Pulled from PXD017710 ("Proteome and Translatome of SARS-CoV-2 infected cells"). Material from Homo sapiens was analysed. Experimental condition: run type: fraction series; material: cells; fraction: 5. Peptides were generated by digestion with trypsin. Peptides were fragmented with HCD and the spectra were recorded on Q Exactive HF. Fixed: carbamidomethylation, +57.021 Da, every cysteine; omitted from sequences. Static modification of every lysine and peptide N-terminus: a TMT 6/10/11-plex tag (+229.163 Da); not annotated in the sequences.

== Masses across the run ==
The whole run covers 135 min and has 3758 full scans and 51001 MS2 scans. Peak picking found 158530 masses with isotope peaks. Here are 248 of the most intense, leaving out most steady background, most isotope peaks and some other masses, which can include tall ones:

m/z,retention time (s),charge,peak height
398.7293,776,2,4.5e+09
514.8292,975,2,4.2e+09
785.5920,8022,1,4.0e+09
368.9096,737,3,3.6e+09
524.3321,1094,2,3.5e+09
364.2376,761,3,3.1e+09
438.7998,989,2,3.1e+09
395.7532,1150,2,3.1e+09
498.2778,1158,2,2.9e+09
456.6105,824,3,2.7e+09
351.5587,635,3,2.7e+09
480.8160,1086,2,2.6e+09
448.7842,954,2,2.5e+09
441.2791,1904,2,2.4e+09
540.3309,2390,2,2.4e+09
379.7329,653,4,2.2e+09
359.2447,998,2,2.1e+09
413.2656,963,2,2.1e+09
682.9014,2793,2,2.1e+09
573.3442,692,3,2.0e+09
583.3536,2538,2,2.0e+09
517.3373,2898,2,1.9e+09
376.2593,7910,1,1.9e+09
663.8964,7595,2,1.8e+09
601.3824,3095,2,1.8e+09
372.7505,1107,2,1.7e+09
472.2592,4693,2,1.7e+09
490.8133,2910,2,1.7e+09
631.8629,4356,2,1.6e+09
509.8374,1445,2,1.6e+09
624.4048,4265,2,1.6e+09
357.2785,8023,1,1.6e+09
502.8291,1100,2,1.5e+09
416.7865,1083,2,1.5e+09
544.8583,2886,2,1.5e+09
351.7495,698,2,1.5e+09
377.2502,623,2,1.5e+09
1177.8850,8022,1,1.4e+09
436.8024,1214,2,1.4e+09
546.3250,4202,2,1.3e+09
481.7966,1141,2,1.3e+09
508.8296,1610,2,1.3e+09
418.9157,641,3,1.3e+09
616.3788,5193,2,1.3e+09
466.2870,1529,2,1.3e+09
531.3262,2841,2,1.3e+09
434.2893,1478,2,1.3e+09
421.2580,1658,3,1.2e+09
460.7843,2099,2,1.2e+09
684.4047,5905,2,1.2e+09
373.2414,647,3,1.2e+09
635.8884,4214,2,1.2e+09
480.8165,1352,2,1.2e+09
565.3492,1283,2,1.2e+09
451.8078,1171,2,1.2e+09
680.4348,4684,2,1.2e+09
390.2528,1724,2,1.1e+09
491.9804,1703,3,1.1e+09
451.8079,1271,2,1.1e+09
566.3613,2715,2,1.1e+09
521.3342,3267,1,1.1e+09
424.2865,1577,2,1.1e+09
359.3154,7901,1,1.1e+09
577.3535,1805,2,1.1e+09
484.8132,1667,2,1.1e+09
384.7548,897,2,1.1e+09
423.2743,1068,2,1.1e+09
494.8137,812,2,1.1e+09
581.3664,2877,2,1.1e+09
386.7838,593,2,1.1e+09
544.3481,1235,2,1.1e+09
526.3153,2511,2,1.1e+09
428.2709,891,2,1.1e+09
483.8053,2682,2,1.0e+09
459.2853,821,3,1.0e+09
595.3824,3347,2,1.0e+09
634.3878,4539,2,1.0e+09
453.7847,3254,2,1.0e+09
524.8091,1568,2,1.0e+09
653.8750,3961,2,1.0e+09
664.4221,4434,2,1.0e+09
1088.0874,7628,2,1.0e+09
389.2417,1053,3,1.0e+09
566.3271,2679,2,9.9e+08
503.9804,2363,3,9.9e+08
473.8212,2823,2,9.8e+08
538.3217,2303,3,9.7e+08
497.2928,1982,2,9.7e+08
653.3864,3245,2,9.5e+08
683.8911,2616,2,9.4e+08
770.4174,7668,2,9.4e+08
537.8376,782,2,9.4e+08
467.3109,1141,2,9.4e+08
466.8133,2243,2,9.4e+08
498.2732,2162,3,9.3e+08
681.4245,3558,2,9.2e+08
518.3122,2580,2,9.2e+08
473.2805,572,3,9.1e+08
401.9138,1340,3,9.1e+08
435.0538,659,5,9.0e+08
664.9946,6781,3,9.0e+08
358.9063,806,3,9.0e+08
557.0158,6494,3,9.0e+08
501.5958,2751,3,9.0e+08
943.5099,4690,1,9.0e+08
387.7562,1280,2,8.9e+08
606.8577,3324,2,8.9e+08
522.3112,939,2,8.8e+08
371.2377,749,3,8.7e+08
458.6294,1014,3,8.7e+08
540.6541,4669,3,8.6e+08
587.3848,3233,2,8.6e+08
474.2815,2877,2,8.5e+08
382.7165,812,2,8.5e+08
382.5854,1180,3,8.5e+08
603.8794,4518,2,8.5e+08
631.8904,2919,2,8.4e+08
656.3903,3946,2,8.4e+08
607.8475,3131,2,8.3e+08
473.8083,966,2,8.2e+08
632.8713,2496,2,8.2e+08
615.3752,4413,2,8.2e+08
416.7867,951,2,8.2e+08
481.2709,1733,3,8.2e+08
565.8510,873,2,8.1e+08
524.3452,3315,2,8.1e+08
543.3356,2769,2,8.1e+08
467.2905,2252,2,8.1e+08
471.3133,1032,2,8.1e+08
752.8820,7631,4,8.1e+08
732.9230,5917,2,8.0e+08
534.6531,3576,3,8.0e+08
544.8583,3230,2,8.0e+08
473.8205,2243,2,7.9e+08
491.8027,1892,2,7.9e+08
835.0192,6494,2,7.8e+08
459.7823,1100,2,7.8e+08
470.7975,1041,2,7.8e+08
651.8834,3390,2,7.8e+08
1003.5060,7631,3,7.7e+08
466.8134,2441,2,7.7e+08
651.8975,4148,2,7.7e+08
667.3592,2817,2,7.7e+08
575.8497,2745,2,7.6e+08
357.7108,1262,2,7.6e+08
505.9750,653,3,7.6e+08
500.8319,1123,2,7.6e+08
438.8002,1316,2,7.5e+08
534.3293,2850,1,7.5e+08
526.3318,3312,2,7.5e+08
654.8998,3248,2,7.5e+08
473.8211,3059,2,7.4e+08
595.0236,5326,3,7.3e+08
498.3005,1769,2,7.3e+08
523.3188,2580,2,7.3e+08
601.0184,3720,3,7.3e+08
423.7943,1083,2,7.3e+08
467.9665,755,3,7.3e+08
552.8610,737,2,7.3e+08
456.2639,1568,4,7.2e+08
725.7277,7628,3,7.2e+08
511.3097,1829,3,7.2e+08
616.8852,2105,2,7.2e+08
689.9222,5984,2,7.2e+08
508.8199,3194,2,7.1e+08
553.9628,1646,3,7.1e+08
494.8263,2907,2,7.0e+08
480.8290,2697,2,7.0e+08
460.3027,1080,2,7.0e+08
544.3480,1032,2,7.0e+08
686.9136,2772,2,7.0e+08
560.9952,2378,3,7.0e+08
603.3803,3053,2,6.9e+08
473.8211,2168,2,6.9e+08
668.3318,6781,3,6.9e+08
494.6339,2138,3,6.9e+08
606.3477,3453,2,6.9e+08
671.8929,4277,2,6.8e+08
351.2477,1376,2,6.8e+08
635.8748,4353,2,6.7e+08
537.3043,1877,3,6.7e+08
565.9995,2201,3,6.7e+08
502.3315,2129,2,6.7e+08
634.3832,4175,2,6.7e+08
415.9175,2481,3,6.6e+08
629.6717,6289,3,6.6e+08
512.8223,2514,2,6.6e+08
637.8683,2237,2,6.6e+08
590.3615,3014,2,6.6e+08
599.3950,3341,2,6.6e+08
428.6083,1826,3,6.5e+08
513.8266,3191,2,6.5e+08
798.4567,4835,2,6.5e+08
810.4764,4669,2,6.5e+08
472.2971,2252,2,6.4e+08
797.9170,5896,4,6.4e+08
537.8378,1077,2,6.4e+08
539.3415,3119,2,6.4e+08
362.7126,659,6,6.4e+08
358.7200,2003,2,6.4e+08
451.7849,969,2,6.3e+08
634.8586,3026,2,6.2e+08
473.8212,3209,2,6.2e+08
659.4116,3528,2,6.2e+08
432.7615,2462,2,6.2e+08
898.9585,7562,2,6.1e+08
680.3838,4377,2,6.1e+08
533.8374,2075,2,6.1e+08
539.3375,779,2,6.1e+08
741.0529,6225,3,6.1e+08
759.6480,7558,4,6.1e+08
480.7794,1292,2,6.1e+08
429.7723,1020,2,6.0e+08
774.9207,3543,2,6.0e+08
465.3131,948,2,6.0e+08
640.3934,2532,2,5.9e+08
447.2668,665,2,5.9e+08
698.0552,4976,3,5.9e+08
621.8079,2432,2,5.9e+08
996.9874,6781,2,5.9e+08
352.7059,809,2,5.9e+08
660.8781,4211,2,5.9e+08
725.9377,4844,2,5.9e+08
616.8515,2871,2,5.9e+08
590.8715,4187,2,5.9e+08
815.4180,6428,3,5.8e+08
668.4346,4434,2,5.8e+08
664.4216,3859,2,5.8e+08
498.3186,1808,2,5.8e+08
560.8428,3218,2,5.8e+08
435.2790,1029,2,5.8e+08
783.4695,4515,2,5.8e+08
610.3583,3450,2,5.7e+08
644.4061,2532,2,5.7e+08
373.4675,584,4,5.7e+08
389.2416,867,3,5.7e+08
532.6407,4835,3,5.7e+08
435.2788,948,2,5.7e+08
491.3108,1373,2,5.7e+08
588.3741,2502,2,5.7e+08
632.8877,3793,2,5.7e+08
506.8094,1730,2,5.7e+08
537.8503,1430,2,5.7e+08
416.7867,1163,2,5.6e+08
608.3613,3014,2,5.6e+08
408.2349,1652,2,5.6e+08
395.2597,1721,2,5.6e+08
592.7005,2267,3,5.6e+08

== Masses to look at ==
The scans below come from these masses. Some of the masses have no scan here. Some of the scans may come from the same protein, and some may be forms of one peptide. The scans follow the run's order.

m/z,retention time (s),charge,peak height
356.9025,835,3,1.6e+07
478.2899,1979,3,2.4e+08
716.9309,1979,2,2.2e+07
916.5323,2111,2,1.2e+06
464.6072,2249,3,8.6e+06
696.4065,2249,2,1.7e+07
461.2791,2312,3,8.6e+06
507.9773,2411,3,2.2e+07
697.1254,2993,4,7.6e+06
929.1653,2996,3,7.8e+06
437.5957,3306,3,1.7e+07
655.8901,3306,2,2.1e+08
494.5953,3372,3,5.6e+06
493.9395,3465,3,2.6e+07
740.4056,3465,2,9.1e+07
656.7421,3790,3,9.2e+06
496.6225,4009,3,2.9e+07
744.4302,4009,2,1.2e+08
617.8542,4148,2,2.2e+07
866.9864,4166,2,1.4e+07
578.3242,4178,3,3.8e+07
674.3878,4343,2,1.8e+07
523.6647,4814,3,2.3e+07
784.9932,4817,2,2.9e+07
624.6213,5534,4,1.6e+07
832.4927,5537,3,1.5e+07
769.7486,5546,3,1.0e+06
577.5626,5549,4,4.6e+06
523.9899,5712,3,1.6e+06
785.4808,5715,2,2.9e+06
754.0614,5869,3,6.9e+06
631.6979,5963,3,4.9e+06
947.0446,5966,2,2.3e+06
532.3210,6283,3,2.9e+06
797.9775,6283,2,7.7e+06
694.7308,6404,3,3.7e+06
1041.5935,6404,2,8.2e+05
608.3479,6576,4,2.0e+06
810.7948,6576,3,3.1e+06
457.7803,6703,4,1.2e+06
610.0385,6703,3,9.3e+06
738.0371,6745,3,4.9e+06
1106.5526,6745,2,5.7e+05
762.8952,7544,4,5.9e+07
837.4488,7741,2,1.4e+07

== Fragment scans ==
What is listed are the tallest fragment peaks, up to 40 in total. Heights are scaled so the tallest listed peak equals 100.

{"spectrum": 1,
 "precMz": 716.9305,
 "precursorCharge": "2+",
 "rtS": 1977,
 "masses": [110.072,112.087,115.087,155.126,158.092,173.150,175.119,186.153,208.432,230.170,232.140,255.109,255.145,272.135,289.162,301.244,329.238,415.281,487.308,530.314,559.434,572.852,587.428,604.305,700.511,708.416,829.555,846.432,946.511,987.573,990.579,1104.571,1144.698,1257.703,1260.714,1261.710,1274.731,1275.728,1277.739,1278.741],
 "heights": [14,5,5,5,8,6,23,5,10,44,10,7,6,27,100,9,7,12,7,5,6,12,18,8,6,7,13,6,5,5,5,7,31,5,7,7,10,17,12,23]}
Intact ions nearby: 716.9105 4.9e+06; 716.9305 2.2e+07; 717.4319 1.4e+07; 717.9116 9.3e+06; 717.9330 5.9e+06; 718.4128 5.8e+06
Ranking:
#1 KLELSDNR: 0.99
Protein: Acidic leucine-rich nuclear phosphoprotein 32 family member A (ANP32A, P39687)
Peak identities: 175.12 is y1 | 289.16 is y2 | 604.31 is y5 | 846.43 is y7 | 587.43 is b1 | 700.51 is b2 | 829.56 is b3 | 1144.70 is b6 | 572.85 is b6++ | 158.09 is y1-NH3 | 272.14 is y2-NH3 | 559.43 is a1 | 708.42 is prec-NH3++ | 112.09 is imm(R-NH3) | 230.17 is tag ion

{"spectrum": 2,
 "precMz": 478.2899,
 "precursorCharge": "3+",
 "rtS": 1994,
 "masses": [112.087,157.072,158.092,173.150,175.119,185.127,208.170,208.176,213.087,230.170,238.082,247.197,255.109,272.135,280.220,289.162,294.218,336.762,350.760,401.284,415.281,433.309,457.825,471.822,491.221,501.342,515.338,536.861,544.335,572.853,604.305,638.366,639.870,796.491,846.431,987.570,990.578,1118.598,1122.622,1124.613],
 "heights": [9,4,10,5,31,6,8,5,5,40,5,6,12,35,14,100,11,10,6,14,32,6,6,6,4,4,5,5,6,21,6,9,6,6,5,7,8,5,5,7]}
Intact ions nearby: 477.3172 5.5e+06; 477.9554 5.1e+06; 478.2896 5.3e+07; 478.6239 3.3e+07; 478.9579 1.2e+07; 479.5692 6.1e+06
The same neutral mass as scan 1, in a different charge state and at about the same time. Recurring here: that scan's b6++, y1, y2, y5 and y7.
Ranking:
#1 KLELSDNR: 0.99
Protein: Acidic leucine-rich nuclear phosphoprotein 32 family member A (ANP32A, P39687)
Peak identities: 175.12 is y1 | 289.16 is y2 | 491.22 is y4 | 604.31 is y5 | 846.43 is y7 | 294.22 is b1++ | 350.76 is b2++ | 415.28 is b3++ | 471.82 is b4++ | 515.34 is b5++ | 572.85 is b6++ | 158.09 is y1-NH3 | 272.14 is y2-NH3 | 112.09 is imm(R-NH3) | 230.17 is tag ion

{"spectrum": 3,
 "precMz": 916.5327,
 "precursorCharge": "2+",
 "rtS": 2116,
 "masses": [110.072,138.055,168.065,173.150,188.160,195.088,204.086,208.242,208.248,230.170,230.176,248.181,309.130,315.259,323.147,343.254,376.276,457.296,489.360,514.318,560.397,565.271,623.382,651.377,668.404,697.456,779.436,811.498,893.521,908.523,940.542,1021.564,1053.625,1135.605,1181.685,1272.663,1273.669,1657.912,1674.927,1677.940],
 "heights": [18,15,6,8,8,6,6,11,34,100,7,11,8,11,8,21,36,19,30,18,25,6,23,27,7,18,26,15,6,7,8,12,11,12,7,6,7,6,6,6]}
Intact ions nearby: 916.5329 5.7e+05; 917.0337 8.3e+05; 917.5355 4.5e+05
Ranking:
#1 LNGHQLENHALK: 0.99
Protein: Insulin-like growth factor 2 mRNA-binding protein 1 (IGF2BP1, Q9NZI8)
Peak identities: 376.28 is y1 | 489.36 is y2 | 560.40 is y3 | 697.46 is y4 | 811.50 is y5 | 940.54 is y6 | 1053.63 is y7 | 1181.69 is y8 | 343.25 is b1 | 457.30 is b2 | 514.32 is b3 | 651.38 is b4 | 779.44 is b5 | 1021.56 is b7 | 1135.61 is b8 | 1272.66 is b9 | 315.26 is a1 | 623.38 is a4 | 195.09 is int GH | 309.13 is int NGH | 323.15 is int GHQ | 110.07 is imm(H) | 230.17 is tag ion | 1273.67 is b9 isotope

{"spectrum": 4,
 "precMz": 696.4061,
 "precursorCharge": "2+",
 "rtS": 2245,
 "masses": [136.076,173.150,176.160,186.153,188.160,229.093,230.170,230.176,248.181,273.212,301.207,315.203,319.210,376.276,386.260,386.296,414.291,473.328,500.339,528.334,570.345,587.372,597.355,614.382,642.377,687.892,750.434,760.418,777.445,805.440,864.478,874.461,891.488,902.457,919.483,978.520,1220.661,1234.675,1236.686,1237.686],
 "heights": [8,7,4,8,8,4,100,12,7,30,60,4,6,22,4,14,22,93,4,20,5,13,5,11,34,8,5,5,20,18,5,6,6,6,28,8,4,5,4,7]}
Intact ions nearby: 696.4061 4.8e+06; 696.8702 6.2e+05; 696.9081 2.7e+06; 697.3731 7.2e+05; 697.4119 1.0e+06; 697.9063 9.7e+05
Ranking:
#1 AINNYNPK: 0.99
Protein: YTH domain-containing family protein 3 (YTHDF3, Q7Z739)
Peak identities: 376.28 is y1 | 473.33 is y2 | 587.37 is y3 | 750.43 is y4 | 864.48 is y5 | 978.52 is y6 | 301.21 is b1 | 414.29 is b2 | 528.33 is b3 | 642.38 is b4 | 805.44 is b5 | 919.48 is b6 | 570.35 is y3-NH3 | 902.46 is b6-NH3 | 273.21 is a1 | 386.30 is a2 | 500.34 is a3 | 614.38 is a4 | 777.45 is a5 | 891.49 is a6 | 687.89 is prec-NH3++ | 229.09 is int NN | 136.08 is imm(Y) | 230.17 is tag ion

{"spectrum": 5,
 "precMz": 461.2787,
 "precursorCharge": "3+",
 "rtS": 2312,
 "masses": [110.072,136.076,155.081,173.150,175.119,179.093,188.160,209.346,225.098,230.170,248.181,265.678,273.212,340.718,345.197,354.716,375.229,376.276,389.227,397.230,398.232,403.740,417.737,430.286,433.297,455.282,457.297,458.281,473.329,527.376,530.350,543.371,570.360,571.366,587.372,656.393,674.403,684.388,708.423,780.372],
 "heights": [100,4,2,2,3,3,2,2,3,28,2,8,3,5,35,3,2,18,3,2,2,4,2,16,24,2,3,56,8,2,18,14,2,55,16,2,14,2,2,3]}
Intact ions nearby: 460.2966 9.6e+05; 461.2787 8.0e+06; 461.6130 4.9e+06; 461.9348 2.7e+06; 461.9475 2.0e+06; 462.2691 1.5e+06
Ranking:
#1 DLLHSGPGK: 0.99
Protein: Lysine-specific demethylase 3B (KDM3B, Q7LBC6)
Peak identities: 376.28 is y1 | 433.30 is y2 | 530.35 is y3 | 265.68 is y3++ | 587.37 is y4 | 674.40 is y5 | 345.20 is b1 | 458.28 is b2 | 571.37 is b3 | 708.42 is b4 | 354.72 is b4++ | 398.23 is b5++ | 656.39 is y5-H2O | 397.23 is y6-H2O++ | 389.23 is b5-H2O++ | 417.74 is b6-H2O++ | 430.29 is a2 | 543.37 is a3 | 155.08 is int GP | 225.10 is int HS | 110.07 is imm(H) | 230.17 is tag ion

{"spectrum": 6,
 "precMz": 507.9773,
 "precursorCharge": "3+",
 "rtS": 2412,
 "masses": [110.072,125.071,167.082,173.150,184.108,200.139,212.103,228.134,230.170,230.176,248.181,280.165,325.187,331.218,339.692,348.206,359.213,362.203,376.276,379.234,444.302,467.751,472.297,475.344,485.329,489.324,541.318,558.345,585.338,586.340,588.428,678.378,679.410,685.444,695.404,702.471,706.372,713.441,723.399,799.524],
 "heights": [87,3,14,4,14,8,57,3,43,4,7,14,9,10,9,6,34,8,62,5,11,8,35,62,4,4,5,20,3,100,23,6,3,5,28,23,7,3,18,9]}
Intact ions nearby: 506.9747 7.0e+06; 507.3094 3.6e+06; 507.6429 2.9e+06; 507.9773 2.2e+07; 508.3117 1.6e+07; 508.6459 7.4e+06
Ranking:
#1 ELNHPNIVK: 0.99
Protein: Cyclin-dependent kinase 2 (CDK2, P24941)
Peak identities: 376.28 is y1 | 475.34 is y2 | 588.43 is y3 | 702.47 is y4 | 799.52 is y5 | 359.21 is b1 | 472.30 is b2 | 586.34 is b3 | 723.40 is b4 | 362.20 is b4++ | 467.75 is b6++ | 685.44 is y4-NH3 | 706.37 is b4-NH3 | 331.22 is a1 | 444.30 is a2 | 558.35 is a3 | 695.40 is a4 | 184.11 is int PN-CO | 200.14 is int LN-CO | 212.10 is int PN | 228.13 is int LN | 325.19 is int PNI | 110.07 is imm(H) | 230.17 is tag ion

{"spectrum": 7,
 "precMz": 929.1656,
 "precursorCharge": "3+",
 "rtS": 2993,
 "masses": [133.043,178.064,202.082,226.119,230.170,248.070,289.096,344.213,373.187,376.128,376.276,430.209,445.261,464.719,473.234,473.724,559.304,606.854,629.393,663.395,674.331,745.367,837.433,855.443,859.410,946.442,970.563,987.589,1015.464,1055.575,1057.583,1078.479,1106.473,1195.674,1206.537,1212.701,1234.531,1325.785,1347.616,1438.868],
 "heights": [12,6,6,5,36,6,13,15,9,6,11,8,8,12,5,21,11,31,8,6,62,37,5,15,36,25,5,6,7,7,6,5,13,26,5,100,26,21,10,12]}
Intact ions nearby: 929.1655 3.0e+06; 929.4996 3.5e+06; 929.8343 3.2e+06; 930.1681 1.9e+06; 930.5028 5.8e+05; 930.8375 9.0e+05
Ranking:
#1 NTNDANSCQIIIPQNQVNRK: 0.99
Protein: Rab GDP dissociation inhibitor beta (GDI2, P50395) (or a close relative)
Peak identities: 376.28 is y1 | 987.59 is y6 | 1212.70 is y8 | 606.85 is y8++ | 1325.79 is y9 | 663.40 is y9++ | 1438.87 is y10 | 344.21 is b1 | 445.26 is b2 | 559.30 is b3 | 674.33 is b4 | 745.37 is b5 | 859.41 is b6 | 946.44 is b7 | 1106.47 is b8 | 1234.53 is b9 | 1347.62 is b10 | 629.39 is y3-NH3 | 970.56 is y6-NH3 | 1195.67 is y8-NH3 | 1078.48 is a8 | 1206.54 is a9 | 202.08 is int NS | 226.12 is int PQ | 248.07 is int SC | 289.10 is int CQ | 376.13 is int SCQ | 133.04 is imm(C(cam)) | 230.17 is tag ion

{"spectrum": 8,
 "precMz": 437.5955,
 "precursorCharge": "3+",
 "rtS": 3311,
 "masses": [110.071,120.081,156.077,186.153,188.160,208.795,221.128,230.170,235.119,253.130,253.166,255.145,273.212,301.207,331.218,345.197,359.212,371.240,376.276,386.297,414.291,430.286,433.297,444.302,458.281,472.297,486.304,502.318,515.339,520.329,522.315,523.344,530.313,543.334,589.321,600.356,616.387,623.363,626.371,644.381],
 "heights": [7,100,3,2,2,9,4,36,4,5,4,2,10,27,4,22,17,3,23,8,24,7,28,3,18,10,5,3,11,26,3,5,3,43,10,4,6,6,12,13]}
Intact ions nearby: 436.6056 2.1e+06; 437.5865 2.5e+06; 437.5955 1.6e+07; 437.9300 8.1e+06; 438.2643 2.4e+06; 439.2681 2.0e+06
Ranking:
#1 AIETFSGK: 0.99
Protein: Insulin-like growth factor 2 mRNA-binding protein 1 (IGF2BP1, Q9NZI8)
Peak identities: 376.28 is y1 | 433.30 is y2 | 520.33 is y3 | 301.21 is b1 | 414.29 is b2 | 543.33 is b3 | 644.38 is b4 | 502.32 is y3-H2O | 626.37 is b4-H2O | 273.21 is a1 | 386.30 is a2 | 515.34 is a3 | 616.39 is a4 | 120.08 is imm(F) | 230.17 is tag ion

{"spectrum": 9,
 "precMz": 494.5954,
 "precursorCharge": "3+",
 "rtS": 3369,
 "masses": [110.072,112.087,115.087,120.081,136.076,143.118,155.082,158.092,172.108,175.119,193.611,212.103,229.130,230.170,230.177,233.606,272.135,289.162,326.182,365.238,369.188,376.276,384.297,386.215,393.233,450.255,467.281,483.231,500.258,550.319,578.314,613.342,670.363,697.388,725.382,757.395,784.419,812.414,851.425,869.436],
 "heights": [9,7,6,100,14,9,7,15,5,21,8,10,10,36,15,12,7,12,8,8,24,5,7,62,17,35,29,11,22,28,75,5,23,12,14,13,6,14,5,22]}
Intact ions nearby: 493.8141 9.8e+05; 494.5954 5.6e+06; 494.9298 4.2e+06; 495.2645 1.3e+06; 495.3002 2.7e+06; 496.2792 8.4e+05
Ranking: not identified

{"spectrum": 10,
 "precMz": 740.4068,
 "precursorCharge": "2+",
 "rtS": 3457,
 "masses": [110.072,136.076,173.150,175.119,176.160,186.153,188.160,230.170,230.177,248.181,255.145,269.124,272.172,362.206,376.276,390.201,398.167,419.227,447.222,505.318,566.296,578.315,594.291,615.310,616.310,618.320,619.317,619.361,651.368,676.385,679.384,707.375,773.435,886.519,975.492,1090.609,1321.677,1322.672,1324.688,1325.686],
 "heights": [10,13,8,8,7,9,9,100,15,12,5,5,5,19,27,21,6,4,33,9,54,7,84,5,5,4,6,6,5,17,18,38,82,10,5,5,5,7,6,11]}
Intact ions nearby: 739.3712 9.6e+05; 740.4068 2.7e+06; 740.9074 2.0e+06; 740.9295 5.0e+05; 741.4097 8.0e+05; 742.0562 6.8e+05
Ranking:
#1 CGFLPGNEK: 0.99
Protein: Proteasome activator complex subunit 2 (PSME2, Q9UL46)
Peak identities: 376.28 is y1 | 505.32 is y2 | 619.36 is y3 | 676.39 is y4 | 773.44 is y5 | 886.52 is y6 | 1090.61 is y8 | 390.20 is b1 | 447.22 is b2 | 594.29 is b3 | 707.38 is b4 | 975.49 is b7 | 362.21 is a1 | 419.23 is a2 | 566.30 is a3 | 679.38 is a4 | 269.12 is int PGN | 398.17 is int PGNE | 230.17 is tag ion

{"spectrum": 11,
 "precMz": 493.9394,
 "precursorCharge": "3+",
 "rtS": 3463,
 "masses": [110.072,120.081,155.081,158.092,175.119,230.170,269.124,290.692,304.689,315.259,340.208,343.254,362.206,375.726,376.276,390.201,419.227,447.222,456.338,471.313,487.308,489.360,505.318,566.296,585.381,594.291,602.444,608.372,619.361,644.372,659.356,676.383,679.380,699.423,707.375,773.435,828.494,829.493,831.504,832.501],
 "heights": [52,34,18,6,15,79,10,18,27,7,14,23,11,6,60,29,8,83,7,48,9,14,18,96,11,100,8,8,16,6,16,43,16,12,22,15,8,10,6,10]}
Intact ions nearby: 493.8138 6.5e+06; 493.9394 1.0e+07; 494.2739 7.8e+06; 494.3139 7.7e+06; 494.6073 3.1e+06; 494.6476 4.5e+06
Same neutral mass as scan 10, in a different charge state and at about the same time. Shared peaks include that scan's b2, b3, b4, y1, y2, y3, y4 and y5.
Ranking:
#1 CGFLPGNEK: 0.99
Protein: Proteasome activator complex subunit 2 (PSME2, Q9UL46)
Peak identities: 376.28 is y1 | 505.32 is y2 | 619.36 is y3 | 676.38 is y4 | 773.44 is y5 | 390.20 is b1 | 447.22 is b2 | 594.29 is b3 | 707.38 is b4 | 487.31 is y2-H2O | 659.36 is y4-NH3 | 362.21 is a1 | 419.23 is a2 | 566.30 is a3 | 679.38 is a4 | 155.08 is int PG | 269.12 is int PGN | 120.08 is imm(F) | 230.17 is tag ion

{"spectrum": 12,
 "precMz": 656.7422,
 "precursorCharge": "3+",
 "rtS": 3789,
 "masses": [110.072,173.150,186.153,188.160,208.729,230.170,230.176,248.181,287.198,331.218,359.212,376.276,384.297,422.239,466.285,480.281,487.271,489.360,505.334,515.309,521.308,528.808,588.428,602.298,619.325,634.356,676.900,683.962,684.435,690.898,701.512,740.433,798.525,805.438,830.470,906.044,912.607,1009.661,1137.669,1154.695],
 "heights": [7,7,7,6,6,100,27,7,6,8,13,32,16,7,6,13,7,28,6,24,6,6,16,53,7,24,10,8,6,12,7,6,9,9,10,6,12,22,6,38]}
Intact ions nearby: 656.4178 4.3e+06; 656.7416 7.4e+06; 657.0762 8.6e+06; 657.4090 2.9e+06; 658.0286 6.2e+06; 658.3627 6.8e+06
Ranking:
#1 EQDKPPNLVLK: 0.99
Protein: Peptidyl-prolyl cis-trans isomerase-like 4 (PPIL4, Q8WUA2)
Peak identities: 376.28 is y1 | 489.36 is y2 | 588.43 is y3 | 701.51 is y4 | 912.61 is y6 | 1009.66 is y7 | 505.33 is y7++ | 683.96 is y8++ | 359.21 is b1 | 487.27 is b2 | 602.30 is b3 | 480.28 is b4++ | 528.81 is b5++ | 634.36 is b7++ | 690.90 is b8++ | 740.43 is b9++ | 798.53 is y5-NH3 | 331.22 is a1 | 422.24 is int PPNL | 521.31 is int PPNLV | 230.17 is tag ion

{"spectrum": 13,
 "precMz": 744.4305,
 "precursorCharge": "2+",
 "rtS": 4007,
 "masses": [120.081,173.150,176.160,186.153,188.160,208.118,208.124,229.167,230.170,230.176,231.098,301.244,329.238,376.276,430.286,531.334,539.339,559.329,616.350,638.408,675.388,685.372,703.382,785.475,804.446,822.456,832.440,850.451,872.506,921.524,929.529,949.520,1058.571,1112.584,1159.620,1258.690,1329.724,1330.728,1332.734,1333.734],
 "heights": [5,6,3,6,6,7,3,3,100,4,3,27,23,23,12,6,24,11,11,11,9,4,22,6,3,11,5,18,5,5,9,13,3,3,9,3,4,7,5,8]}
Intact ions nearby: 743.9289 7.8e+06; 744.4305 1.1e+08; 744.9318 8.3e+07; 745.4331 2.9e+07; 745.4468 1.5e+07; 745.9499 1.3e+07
Ranking:
#1 VTEGSFVYK: 0.99
Protein: Rab GDP dissociation inhibitor beta (GDI2, P50395)
Peak identities: 376.28 is y1 | 539.34 is y2 | 638.41 is y3 | 785.48 is y4 | 872.51 is y5 | 929.53 is y6 | 1058.57 is y7 | 1159.62 is y8 | 329.24 is b1 | 430.29 is b2 | 559.33 is b3 | 616.35 is b4 | 703.38 is b5 | 850.45 is b6 | 949.52 is b7 | 1112.58 is b8 | 685.37 is b5-H2O | 832.44 is b6-H2O | 301.24 is a1 | 531.33 is a3 | 675.39 is a5 | 822.46 is a6 | 921.52 is a7 | 231.10 is int TE | 120.08 is imm(F) | 230.17 is tag ion

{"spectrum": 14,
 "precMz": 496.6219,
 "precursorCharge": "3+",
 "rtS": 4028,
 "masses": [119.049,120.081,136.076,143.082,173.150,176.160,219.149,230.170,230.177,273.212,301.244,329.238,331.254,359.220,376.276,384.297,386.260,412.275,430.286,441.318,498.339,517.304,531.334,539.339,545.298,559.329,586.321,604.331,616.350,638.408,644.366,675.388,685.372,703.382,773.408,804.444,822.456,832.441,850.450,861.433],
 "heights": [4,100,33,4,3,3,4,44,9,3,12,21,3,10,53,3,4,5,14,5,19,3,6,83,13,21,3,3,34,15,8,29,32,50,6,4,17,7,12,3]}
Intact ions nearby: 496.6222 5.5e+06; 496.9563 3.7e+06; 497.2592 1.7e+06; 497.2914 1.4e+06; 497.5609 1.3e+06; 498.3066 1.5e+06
Same neutral mass as scan 13, at another charge and at about the same time. The peaks in common include scan 13's b2, b3, b4, b5, b6, y1, y2 and y3.
Ranking:
#1 VTEGSFVYK: 0.99
Protein: Rab GDP dissociation inhibitor beta (GDI2, P50395)
Peak identities: 376.28 is y1 | 539.34 is y2 | 638.41 is y3 | 329.24 is b1 | 430.29 is b2 | 559.33 is b3 | 616.35 is b4 | 703.38 is b5 | 850.45 is b6 | 412.28 is b2-H2O | 685.37 is b5-H2O | 832.44 is b6-H2O | 301.24 is a1 | 531.33 is a3 | 675.39 is a5 | 822.46 is a6 | 120.08 is imm(F) | 136.08 is imm(Y) | 230.17 is tag ion

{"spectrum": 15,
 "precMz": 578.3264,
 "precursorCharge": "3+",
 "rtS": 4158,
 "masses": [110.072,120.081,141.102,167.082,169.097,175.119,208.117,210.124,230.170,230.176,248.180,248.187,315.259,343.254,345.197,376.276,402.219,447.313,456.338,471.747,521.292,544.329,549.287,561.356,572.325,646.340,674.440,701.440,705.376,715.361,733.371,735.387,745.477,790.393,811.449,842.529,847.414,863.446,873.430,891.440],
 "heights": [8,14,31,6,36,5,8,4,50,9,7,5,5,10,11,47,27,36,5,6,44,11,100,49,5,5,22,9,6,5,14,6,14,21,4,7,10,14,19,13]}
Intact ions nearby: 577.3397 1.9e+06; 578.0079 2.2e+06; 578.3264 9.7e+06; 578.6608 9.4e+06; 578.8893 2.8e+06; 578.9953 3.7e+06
Ranking:
#1 DGFPSGTPALNAK: 0.99
Protein: Serine/threonine-protein kinase PAK 2 (PAK2, Q13177)
Peak identities: 376.28 is y1 | 447.31 is y2 | 561.36 is y3 | 674.44 is y4 | 745.48 is y5 | 842.53 is y6 | 345.20 is b1 | 402.22 is b2 | 549.29 is b3 | 646.34 is b4 | 733.37 is b5 | 790.39 is b6 | 891.44 is b7 | 715.36 is b5-H2O | 873.43 is b7-H2O | 521.29 is a3 | 705.38 is a5 | 863.45 is a7 | 572.33 is prec-H2O+++ | 141.10 is int PA-CO | 169.10 is int PA | 120.08 is imm(F) | 230.17 is tag ion

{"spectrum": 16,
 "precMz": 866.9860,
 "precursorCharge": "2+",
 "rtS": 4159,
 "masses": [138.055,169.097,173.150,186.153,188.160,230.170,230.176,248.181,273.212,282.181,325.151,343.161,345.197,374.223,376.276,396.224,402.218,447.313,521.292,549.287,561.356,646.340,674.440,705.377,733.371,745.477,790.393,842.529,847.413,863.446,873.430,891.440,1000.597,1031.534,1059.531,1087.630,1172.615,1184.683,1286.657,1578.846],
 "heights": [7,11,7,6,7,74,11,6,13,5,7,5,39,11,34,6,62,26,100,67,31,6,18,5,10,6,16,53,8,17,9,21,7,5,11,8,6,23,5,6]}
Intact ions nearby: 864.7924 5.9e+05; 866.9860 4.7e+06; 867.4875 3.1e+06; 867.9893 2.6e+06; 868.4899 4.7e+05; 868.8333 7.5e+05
Same neutral mass as scan 15, in a different charge state and at about the same time. Shared peaks include that scan's b6, b7, y1, y2, y3, y4, y5 and y6.
Ranking:
#1 DGFPSGTPALNAK: 0.99
Protein: Serine/threonine-protein kinase PAK 2 (PAK2, Q13177)
Peak identities: 376.28 is y1 | 447.31 is y2 | 561.36 is y3 | 674.44 is y4 | 745.48 is y5 | 842.53 is y6 | 1000.60 is y8 | 1087.63 is y9 | 1184.68 is y10 | 345.20 is b1 | 402.22 is b2 | 549.29 is b3 | 646.34 is b4 | 733.37 is b5 | 790.39 is b6 | 891.44 is b7 | 1059.53 is b9 | 1172.62 is b10 | 1286.66 is b11 | 873.43 is b7-H2O | 374.22 is a2 | 521.29 is a3 | 705.38 is a5 | 863.45 is a7 | 1031.53 is a9 | 169.10 is int PA | 282.18 is int PAL | 343.16 is int PSGT | 396.22 is int PALN | 230.17 is tag ion

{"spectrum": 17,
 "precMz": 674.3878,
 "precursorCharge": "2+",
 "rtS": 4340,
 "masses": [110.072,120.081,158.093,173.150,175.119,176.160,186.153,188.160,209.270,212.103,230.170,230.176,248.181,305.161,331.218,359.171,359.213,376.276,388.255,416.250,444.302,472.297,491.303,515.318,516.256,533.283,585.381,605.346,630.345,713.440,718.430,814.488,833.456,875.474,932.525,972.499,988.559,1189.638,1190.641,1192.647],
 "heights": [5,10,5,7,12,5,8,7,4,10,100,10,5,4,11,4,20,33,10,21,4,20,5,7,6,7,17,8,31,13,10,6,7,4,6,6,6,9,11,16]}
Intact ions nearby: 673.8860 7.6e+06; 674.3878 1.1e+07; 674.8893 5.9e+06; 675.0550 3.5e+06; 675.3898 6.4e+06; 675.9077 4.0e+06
Ranking:
#1 WVDINDK: 0.99
Protein: ADP-ribose pyrophosphatase, mitochondrial (NUDT9, Q9BW91)
Peak identities: 376.28 is y1 | 491.30 is y2 | 605.35 is y3 | 718.43 is y4 | 833.46 is y5 | 932.53 is y6 | 416.25 is b1 | 515.32 is b2 | 630.35 is b3 | 972.50 is b6 | 388.26 is a1 | 230.17 is tag ion

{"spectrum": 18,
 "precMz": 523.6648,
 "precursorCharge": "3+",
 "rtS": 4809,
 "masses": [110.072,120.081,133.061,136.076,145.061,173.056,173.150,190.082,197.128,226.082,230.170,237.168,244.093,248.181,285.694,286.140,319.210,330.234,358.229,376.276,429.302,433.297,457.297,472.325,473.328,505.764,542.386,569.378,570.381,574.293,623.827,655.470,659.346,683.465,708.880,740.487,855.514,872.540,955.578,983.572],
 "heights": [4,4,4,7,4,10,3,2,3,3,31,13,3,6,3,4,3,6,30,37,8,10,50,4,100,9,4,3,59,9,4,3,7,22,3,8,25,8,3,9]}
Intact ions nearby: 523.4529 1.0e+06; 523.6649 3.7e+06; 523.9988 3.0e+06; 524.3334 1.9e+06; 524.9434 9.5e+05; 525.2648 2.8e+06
Ranking:
#1 QVLLGDQIPK: 0.99
Protein: Proteasome subunit beta type-6 (PSMB6, P28072)
Peak identities: 376.28 is y1 | 473.33 is y2 | 237.17 is y2++ | 358.23 is b1 | 457.30 is b2 | 570.38 is b3 | 683.47 is b4 | 740.49 is b5 | 855.51 is b6 | 983.57 is b7 | 330.23 is a1 | 429.30 is a2 | 542.39 is a3 | 655.47 is a4 | 955.58 is a7 | 145.06 is int GD-CO | 173.06 is int GD | 244.09 is int DQ | 286.14 is int LGD | 230.17 is tag ion

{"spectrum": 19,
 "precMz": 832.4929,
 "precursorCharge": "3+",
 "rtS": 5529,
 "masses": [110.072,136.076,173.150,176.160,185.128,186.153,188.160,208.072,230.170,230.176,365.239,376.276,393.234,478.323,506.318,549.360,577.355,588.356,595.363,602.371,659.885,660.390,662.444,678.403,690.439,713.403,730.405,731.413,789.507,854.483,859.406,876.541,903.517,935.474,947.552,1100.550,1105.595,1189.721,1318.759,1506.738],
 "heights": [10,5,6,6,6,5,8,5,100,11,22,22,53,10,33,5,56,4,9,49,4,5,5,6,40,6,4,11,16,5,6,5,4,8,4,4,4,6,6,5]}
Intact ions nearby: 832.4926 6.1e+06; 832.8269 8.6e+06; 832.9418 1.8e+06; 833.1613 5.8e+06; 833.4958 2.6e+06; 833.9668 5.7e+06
Ranking:
#1 YIAIVSTTVETKEPEK: 0.99
Protein: Rab GDP dissociation inhibitor beta (GDI2, P50395)
Peak identities: 376.28 is y1 | 602.37 is y3 | 731.41 is y4 | 1189.72 is y6 | 595.36 is y6++ | 1318.76 is y7 | 659.89 is y7++ | 903.52 is y12++ | 393.23 is b1 | 506.32 is b2 | 577.36 is b3 | 690.44 is b4 | 789.51 is b5 | 876.54 is b6 | 947.55 is b13++ | 713.40 is y4-H2O | 365.24 is a1 | 478.32 is a2 | 549.36 is a3 | 662.44 is a4 | 185.13 is int IA | 588.36 is int ETK | 136.08 is imm(Y) | 230.17 is tag ion | 660.39 is y7++ isotope

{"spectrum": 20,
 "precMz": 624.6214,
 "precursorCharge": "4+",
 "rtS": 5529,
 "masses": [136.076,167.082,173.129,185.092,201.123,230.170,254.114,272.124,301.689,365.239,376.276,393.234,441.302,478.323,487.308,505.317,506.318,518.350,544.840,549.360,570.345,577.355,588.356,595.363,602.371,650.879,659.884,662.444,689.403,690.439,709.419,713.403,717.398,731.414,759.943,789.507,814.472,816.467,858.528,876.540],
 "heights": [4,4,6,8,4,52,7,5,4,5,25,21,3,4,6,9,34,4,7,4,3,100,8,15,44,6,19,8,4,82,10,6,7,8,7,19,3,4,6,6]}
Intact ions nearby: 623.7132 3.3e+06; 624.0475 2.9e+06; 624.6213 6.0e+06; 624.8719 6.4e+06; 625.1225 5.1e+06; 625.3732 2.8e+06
The same neutral mass as scan 19, at another charge and at about the same time. Recurring here: that scan's b4, b5, b6, y1, y3, y4, y6++ and y7++.
Ranking:
#1 YIAIVSTTVETKEPEK: 0.99
Protein: Rab GDP dissociation inhibitor beta (GDI2, P50395)
Peak identities: 376.28 is y1 | 505.32 is y2 | 602.37 is y3 | 301.69 is y3++ | 731.41 is y4 | 544.84 is y5++ | 595.36 is y6++ | 659.88 is y7++ | 709.42 is y8++ | 759.94 is y9++ | 393.23 is b1 | 506.32 is b2 | 577.36 is b3 | 690.44 is b4 | 789.51 is b5 | 876.54 is b6 | 487.31 is y2-H2O | 713.40 is y4-H2O | 650.88 is y7-H2O++ | 858.53 is b6-H2O | 365.24 is a1 | 478.32 is a2 | 549.36 is a3 | 662.44 is a4 | 173.13 is int TV-CO | 201.12 is int TV | 570.35 is int ETK-H2O | 588.36 is int ETK | 717.40 is int ETKE | 136.08 is imm(Y) | 230.17 is tag ion

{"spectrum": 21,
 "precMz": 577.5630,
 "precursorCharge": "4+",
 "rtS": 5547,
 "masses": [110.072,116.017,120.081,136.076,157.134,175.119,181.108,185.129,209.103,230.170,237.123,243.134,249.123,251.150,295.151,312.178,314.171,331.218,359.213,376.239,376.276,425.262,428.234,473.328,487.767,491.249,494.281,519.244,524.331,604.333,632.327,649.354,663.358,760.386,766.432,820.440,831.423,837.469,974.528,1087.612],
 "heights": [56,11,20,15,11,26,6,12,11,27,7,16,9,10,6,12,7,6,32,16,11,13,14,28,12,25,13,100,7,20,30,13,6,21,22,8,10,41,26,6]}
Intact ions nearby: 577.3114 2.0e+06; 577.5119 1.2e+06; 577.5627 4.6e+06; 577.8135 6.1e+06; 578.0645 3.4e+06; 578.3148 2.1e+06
Ranking:
#1 ECLQALEFLHANQVIHR: 0.99
Protein: Serine/threonine-protein kinase PAK 2 (PAK2, Q13177)
Peak identities: 175.12 is y1 | 312.18 is y2 | 425.26 is y3 | 524.33 is y4 | 766.43 is y6 | 837.47 is y7 | 974.53 is y8 | 487.77 is y8++ | 1087.61 is y9 | 359.21 is b1 | 519.24 is b2 | 632.33 is b3 | 760.39 is b4 | 831.42 is b5 | 295.15 is y2-NH3 | 820.44 is y7-NH3 | 331.22 is a1 | 491.25 is a2 | 604.33 is a3 | 157.13 is int AL-CO | 181.11 is int HA-CO | 185.13 is int AL | 209.10 is int HA | 243.13 is int LE | 251.15 is int LH | 314.17 is int ALE | 110.07 is imm(H) | 120.08 is imm(F) | 230.17 is tag ion

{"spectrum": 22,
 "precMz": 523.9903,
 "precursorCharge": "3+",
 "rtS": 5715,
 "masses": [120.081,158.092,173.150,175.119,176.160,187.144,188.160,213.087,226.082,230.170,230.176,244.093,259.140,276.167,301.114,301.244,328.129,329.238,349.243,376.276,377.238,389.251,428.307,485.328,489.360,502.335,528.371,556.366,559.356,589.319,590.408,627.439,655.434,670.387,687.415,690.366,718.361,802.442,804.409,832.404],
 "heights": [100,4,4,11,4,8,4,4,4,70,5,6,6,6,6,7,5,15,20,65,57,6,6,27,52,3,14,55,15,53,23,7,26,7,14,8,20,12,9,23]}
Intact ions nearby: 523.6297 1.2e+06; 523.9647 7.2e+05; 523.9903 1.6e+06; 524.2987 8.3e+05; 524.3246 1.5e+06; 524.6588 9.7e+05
Ranking:
#1 VVGAVIDQGLITR: 0.99
Protein: Uncharacterized protein C11orf98 (C11orf98, E9PRG8)
Peak identities: 175.12 is y1 | 276.17 is y2 | 389.25 is y3 | 502.34 is y4 | 559.36 is y5 | 687.42 is y6 | 802.44 is y7 | 329.24 is b1 | 428.31 is b2 | 485.33 is b3 | 556.37 is b4 | 655.43 is b5 | 158.09 is y1-NH3 | 259.14 is y2-NH3 | 670.39 is y6-NH3 | 301.24 is a1 | 528.37 is a4 | 627.44 is a5 | 301.11 is int DQG | 230.17 is tag ion
Apparently also in the isolation window: FPDENFTLK, charge 3, m/z 523.63; its peaks: 376.28 is y1 | 489.36 is y2 | 589.32 is b3 | 590.41 is y3 | 718.36 is b4 | 832.40 is b5

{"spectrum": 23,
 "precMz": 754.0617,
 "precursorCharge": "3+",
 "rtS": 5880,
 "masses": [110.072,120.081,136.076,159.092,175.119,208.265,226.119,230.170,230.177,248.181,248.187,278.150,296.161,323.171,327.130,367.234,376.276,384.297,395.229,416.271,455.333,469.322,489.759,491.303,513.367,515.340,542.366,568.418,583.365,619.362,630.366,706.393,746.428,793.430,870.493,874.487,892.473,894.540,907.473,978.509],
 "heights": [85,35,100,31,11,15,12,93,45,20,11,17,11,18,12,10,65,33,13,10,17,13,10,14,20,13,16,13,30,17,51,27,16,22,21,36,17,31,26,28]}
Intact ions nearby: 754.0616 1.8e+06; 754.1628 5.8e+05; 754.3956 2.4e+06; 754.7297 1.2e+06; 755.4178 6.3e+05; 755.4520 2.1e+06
Ranking:
#1 SVVDYNAYAGVWSQDK: 0.99
Protein: YTH domain-containing family protein 3 (YTHDF3, Q7Z739)
Peak identities: 376.28 is y1 | 491.30 is y2 | 619.36 is y3 | 706.39 is y4 | 892.47 is y5 | 416.27 is b2 | 515.34 is b3 | 630.37 is b4 | 793.43 is b5 | 907.47 is b6 | 978.51 is b7 | 136.08 is imm(Y) | 159.09 is imm(W) | 230.17 is tag ion

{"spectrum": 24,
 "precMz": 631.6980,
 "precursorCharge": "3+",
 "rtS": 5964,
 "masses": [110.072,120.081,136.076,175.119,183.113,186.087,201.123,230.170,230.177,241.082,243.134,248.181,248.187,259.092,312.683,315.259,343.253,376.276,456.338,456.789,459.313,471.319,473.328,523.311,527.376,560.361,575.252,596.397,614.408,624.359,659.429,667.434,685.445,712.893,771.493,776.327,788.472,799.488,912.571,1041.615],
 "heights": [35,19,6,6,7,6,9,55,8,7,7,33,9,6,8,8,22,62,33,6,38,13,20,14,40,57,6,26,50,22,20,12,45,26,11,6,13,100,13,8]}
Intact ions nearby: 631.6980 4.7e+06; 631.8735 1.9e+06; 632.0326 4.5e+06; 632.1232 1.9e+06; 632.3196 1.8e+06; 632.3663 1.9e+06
Ranking:
#1 LLASANLEEVTM(ox)K: 0.99
Protein: Protein DEK (DEK, P35659)
Peak identities: 376.28 is y1 | 523.31 is y2 | 624.36 is y3 | 312.68 is y3++ | 343.25 is b1 | 456.34 is b2 | 527.38 is b3 | 614.41 is b4 | 685.45 is b5 | 799.49 is b6 | 912.57 is b7 | 1041.62 is b8 | 459.31 is y2-CH4SO | 560.36 is y3-CH4SO | 659.43 is y4-CH4SO | 788.47 is y5-CH4SO | 596.40 is b4-H2O | 667.43 is b5-H2O | 315.26 is a1 | 771.49 is a6 | 183.11 is int VT-H2O | 186.09 is int AN | 201.12 is int VT | 241.08 is int EE-H2O | 243.13 is int LE | 259.09 is int EE | 230.17 is tag ion

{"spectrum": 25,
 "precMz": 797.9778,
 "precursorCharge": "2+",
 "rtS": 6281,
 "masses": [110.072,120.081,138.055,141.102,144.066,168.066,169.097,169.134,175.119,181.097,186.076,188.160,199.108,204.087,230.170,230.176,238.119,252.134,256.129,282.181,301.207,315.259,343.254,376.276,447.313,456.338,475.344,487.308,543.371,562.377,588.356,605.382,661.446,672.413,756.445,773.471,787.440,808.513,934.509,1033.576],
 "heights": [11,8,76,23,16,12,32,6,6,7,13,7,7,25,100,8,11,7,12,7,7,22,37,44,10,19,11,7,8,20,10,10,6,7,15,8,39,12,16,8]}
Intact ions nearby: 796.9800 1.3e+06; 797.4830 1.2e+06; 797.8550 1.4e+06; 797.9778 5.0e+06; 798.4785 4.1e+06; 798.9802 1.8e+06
Ranking:
#1 LLSEDFVSVK: 0.99
Protein: Spermatogenesis-associated protein 20 (SPATA20, Q8TB22)
Peak identities: 376.28 is y1 | 475.34 is y2 | 562.38 is y3 | 661.45 is y4 | 808.51 is y5 | 343.25 is b1 | 456.34 is b2 | 543.37 is b3 | 672.41 is b4 | 787.44 is b5 | 934.51 is b6 | 1033.58 is b7 | 315.26 is a1 | 120.08 is imm(F) | 230.17 is tag ion

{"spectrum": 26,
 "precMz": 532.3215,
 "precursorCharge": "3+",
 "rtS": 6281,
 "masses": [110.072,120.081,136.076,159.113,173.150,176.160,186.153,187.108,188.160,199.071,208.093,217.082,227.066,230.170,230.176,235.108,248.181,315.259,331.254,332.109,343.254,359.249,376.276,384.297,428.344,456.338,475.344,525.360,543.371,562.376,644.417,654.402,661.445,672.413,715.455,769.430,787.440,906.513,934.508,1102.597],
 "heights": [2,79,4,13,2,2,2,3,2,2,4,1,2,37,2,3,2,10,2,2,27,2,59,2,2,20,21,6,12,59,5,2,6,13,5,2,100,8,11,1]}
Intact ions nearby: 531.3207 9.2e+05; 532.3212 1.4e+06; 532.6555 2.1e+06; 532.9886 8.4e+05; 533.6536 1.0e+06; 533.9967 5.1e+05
The same neutral mass as scan 25, at another charge and at about the same time. The peaks in common include scan 25's b3, b4, b5, b6, y1, y2, y3 and y4.
Ranking:
#1 LLSEDFVSVK: 0.99
Protein: Spermatogenesis-associated protein 20 (SPATA20, Q8TB22)
Peak identities: 376.28 is y1 | 475.34 is y2 | 562.38 is y3 | 661.45 is y4 | 343.25 is b1 | 456.34 is b2 | 543.37 is b3 | 672.41 is b4 | 787.44 is b5 | 934.51 is b6 | 359.25 is y1-NH3 | 644.42 is y4-NH3 | 906.51 is y6-NH3 | 525.36 is b3-H2O | 654.40 is b4-H2O | 769.43 is b5-H2O | 1102.60 is b8-H2O | 315.26 is a1 | 428.34 is a2 | 159.11 is int VS-CO | 187.11 is int VS | 199.07 is int SE-H2O | 217.08 is int SE | 332.11 is int SED | 120.08 is imm(F) | 230.17 is tag ion

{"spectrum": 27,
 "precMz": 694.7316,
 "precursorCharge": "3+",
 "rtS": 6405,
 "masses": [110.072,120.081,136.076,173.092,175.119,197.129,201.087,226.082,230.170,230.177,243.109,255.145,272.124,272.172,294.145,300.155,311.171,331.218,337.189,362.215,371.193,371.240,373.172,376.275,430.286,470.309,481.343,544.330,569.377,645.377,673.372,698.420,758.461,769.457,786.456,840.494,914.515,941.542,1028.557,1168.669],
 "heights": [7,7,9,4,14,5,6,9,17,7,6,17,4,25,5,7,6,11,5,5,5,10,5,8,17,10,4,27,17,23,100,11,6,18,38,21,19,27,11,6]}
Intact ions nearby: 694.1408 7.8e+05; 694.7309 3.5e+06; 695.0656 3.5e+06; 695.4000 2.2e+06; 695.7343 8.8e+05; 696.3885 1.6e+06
Ranking:
#1 TVNELQNLTAAEVVVPR: 0.99
Protein: Insulin-like growth factor 2 mRNA-binding protein 1 (IGF2BP1, Q9NZI8)
Peak identities: 175.12 is y1 | 272.17 is y2 | 371.24 is y3 | 470.31 is y4 | 569.38 is y5 | 698.42 is y6 | 769.46 is y7 | 840.49 is y8 | 941.54 is y9 | 1168.67 is y11 | 331.22 is b1 | 430.29 is b2 | 544.33 is b3 | 673.37 is b4 | 786.46 is b5 | 914.52 is b6 | 1028.56 is b7 | 255.15 is y2-NH3 | 645.38 is a4 | 758.46 is a5 | 173.09 is int TA | 197.13 is int VP | 201.09 is int AE | 243.11 is int QN | 272.12 is int AAE | 300.16 is int AEV | 371.19 is int ELQ | 373.17 is int TAAE | 230.17 is tag ion

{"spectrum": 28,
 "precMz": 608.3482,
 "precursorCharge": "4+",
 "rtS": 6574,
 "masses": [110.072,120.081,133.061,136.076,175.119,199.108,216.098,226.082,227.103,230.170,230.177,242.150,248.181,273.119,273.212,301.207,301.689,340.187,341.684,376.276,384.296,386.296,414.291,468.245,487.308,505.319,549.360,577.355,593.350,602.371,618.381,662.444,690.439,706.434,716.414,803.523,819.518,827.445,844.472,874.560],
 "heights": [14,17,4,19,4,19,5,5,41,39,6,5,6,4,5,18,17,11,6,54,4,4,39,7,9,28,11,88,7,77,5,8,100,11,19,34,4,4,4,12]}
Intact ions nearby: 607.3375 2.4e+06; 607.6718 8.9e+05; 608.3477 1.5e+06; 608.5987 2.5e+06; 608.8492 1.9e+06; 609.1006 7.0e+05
Ranking:
#1 ALYLIATNGTPELQNPEK: 0.99
Protein: Serine/threonine-protein kinase PAK 2 (PAK2, Q13177) (or a close relative)
Peak identities: 376.28 is y1 | 505.32 is y2 | 602.37 is y3 | 301.69 is y3++ | 716.41 is y4 | 844.47 is y5 | 301.21 is b1 | 414.29 is b2 | 577.36 is b3 | 690.44 is b4 | 803.52 is b5 | 874.56 is b6 | 487.31 is y2-H2O | 827.45 is y5-NH3 | 273.21 is a1 | 386.30 is a2 | 549.36 is a3 | 662.44 is a4 | 199.11 is int TP | 216.10 is int TN | 227.10 is int PE | 242.15 is int LQ | 273.12 is int TNG | 340.19 is int PEL | 468.25 is int PELQ | 136.08 is imm(Y) | 230.17 is tag ion

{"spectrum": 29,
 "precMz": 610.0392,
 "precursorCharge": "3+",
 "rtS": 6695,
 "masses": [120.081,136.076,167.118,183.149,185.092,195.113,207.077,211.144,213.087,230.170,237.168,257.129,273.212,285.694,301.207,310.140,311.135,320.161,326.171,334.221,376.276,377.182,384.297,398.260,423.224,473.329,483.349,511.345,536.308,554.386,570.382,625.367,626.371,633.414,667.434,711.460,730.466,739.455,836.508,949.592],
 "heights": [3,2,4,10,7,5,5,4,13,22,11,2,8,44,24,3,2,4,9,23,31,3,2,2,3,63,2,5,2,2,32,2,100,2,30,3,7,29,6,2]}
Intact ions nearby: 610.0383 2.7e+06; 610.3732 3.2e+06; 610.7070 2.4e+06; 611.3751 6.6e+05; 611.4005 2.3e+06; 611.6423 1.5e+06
Ranking:
#1 APLDIPIPDPPPK: 0.99
Protein: Proteasome activator complex subunit 2 (PSME2, Q9UL46)
Peak identities: 376.28 is y1 | 473.33 is y2 | 237.17 is y2++ | 570.38 is y3 | 285.69 is y3++ | 667.43 is y4 | 334.22 is y4++ | 301.21 is b1 | 398.26 is b2 | 511.35 is b3 | 626.37 is b4 | 739.46 is b5 | 836.51 is b6 | 949.59 is b7 | 273.21 is a1 | 483.35 is a3 | 711.46 is a5 | 167.12 is int PP-CO | 183.15 is int PL-CO | 185.09 is int PD-CO | 195.11 is int PP | 211.14 is int PL | 213.09 is int PD | 310.14 is int PDP | 326.17 is int PLD | 423.22 is int PIPD | 536.31 is int PLDIP | 230.17 is tag ion

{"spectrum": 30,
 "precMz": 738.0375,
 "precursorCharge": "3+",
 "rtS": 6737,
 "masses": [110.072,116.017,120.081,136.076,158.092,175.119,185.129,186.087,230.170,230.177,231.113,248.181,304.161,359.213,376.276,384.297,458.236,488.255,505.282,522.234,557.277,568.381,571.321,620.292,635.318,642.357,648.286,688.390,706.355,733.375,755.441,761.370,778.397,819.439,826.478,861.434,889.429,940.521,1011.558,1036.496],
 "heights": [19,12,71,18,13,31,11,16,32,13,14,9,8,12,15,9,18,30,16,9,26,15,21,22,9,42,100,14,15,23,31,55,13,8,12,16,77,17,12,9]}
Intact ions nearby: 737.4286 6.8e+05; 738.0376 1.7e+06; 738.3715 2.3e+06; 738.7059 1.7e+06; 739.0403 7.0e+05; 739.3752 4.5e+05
Ranking:
#1 EECLQFTANALALAM(ox)ER: 0.99
Protein: Proteasome subunit beta type-6 (PSMB6, P28072)
Peak identities: 175.12 is y1 | 304.16 is y2 | 522.23 is y4 | 635.32 is y5 | 706.36 is y6 | 819.44 is y7 | 359.21 is b1 | 488.26 is b2 | 648.29 is b3 | 761.37 is b4 | 889.43 is b5 | 1036.50 is b6 | 158.09 is y1-NH3 | 458.24 is y4-CH4SO | 571.32 is y5-CH4SO | 642.36 is y6-CH4SO | 755.44 is y7-CH4SO | 826.48 is y8-CH4SO | 940.52 is y9-CH4SO | 1011.56 is y10-CH4SO | 620.29 is a3 | 733.38 is a4 | 861.43 is a5 | 185.13 is int AL | 186.09 is int AN | 120.08 is imm(F) | 230.17 is tag ion

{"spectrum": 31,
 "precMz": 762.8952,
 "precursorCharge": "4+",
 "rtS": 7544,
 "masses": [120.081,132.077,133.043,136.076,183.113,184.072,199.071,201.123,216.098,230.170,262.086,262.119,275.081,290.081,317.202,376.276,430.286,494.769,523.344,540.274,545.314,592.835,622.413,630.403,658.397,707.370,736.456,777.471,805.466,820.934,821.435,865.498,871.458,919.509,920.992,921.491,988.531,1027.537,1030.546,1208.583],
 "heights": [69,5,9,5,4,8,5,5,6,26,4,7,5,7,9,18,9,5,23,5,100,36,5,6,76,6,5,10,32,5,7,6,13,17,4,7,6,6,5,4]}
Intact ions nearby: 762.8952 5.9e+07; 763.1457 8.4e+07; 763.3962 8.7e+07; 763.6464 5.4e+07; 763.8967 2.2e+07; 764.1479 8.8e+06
Ranking:
#1 SLDLFNCEVTNLNDYRENVFK: 0.99
Protein: Acidic leucine-rich nuclear phosphoprotein 32 family member A (ANP32A, P39687)
Peak identities: 376.28 is y1 | 523.34 is y2 | 622.41 is y3 | 736.46 is y4 | 865.50 is y5 | 592.84 is y7++ | 707.37 is y9++ | 820.93 is y11++ | 871.46 is y12++ | 920.99 is y13++ | 317.20 is b1 | 430.29 is b2 | 545.31 is b3 | 658.40 is b4 | 805.47 is b5 | 919.51 is b6 | 1208.58 is b8 | 630.40 is a4 | 777.47 is a5 | 183.11 is int VT-H2O | 201.12 is int VT | 216.10 is int TN | 262.09 is int CE-CO | 262.12 is int FN | 275.08 is int NC | 290.08 is int CE | 120.08 is imm(F) | 133.04 is imm(C(cam)) | 136.08 is imm(Y) | 230.17 is tag ion | 821.44 is y11++ isotope | 921.49 is y13++ isotope

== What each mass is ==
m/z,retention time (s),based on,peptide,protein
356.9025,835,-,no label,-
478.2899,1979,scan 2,KLELSDNR,ANP32A
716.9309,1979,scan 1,KLELSDNR,ANP32A
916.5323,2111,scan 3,LNGHQLENHALK,IGF2BP1
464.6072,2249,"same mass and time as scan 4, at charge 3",AINNYNPK,YTHDF3
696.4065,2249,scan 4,AINNYNPK,YTHDF3
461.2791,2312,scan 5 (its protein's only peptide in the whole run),DLLHSGPGK,KDM3B (rests on one peptide)
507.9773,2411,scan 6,ELNHPNIVK,CDK2
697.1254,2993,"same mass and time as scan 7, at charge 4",NTNDANSCQIIIPQNQVNRK,GDI2 (or a close relative)
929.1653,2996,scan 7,NTNDANSCQIIIPQNQVNRK,GDI2 (or a close relative)
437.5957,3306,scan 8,AIETFSGK,IGF2BP1
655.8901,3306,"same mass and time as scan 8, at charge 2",AIETFSGK,IGF2BP1
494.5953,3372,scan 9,no label,-
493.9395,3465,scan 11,CGFLPGNEK,PSME2
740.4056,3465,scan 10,CGFLPGNEK,PSME2
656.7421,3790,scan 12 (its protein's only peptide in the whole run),EQDKPPNLVLK,PPIL4 (rests on one peptide)
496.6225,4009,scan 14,VTEGSFVYK,GDI2
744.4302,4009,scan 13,VTEGSFVYK,GDI2
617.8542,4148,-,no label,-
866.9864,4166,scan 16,DGFPSGTPALNAK,PAK2
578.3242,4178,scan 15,DGFPSGTPALNAK,PAK2
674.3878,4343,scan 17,WVDINDK,NUDT9
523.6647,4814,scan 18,QVLLGDQIPK,PSMB6
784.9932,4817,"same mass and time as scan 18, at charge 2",QVLLGDQIPK,PSMB6
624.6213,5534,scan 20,YIAIVSTTVETKEPEK,GDI2
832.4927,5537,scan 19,YIAIVSTTVETKEPEK,GDI2
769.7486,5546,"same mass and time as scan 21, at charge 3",ECLQALEFLHANQVIHR,PAK2
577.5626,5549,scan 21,ECLQALEFLHANQVIHR,PAK2
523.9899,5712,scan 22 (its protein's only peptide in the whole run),VVGAVIDQGLITR,C11orf98 (rests on one peptide)
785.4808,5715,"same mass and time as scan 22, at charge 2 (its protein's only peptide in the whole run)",VVGAVIDQGLITR,C11orf98 (rests on one peptide)
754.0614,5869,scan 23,SVVDYNAYAGVWSQDK,YTHDF3
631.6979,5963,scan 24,LLASANLEEVTM(ox)K,DEK
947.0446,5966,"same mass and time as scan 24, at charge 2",LLASANLEEVTM(ox)K,DEK
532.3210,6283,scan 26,LLSEDFVSVK,SPATA20
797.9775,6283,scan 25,LLSEDFVSVK,SPATA20
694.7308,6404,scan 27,TVNELQNLTAAEVVVPR,IGF2BP1
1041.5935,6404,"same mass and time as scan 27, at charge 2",TVNELQNLTAAEVVVPR,IGF2BP1
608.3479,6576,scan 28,ALYLIATNGTPELQNPEK,PAK2 (or a close relative)
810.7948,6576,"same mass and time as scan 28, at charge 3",ALYLIATNGTPELQNPEK,PAK2 (or a close relative)
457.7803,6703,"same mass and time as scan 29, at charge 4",APLDIPIPDPPPK,PSME2
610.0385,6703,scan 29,APLDIPIPDPPPK,PSME2
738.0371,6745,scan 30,EECLQFTANALALAM(ox)ER,PSMB6
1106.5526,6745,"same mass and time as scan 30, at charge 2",EECLQFTANALALAM(ox)ER,PSMB6
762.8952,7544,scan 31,SLDLFNCEVTNLNDYRENVFK,ANP32A
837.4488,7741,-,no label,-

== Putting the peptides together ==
- Scans 1, 2 and 31: 2 peptides of Acidic leucine-rich nuclear phosphoprotein 32 family member A (ANP32A, P39687). These scans cover residues 68-75 and 117-137 of its 249 residues.
- Scans 3, 8 and 27: 3 peptides of Insulin-like growth factor 2 mRNA-binding protein 1 (IGF2BP1, Q9NZI8). These scans cover residues 53-60, 139-150 and 509-525 of its 577 residues.
- Scans 4 and 23: 2 peptides of YTH domain-containing family protein 3 (YTHDF3, Q7Z739). These scans cover residues 400-407 and 481-496 of its 585 residues.
- Scans 7, 13, 14, 19 and 20: 3 peptides of Rab GDP dissociation inhibitor beta (GDI2, P50395). These scans cover residues 104-112, 310-329 and 349-364 of its 445 residues. 1 of the peptides could also come from a close relative.
- Scans 10, 11 and 29: 2 peptides of Proteasome activator complex subunit 2 (PSME2, Q9UL46). These scans cover residues 62-74 and 91-99 of its 239 residues.
- Scans 15, 16, 21 and 28: 3 peptides of Serine/threonine-protein kinase PAK 2 (PAK2, Q13177). These scans cover residues 148-160, 351-367 and 451-468 of its 524 residues. 1 of the peptides could also come from a close relative.
- Scans 18 and 30: 2 peptides of Proteasome subunit beta type-6 (PSMB6, P28072). These scans cover residues 184-200 and 221-230 of its 239 residues.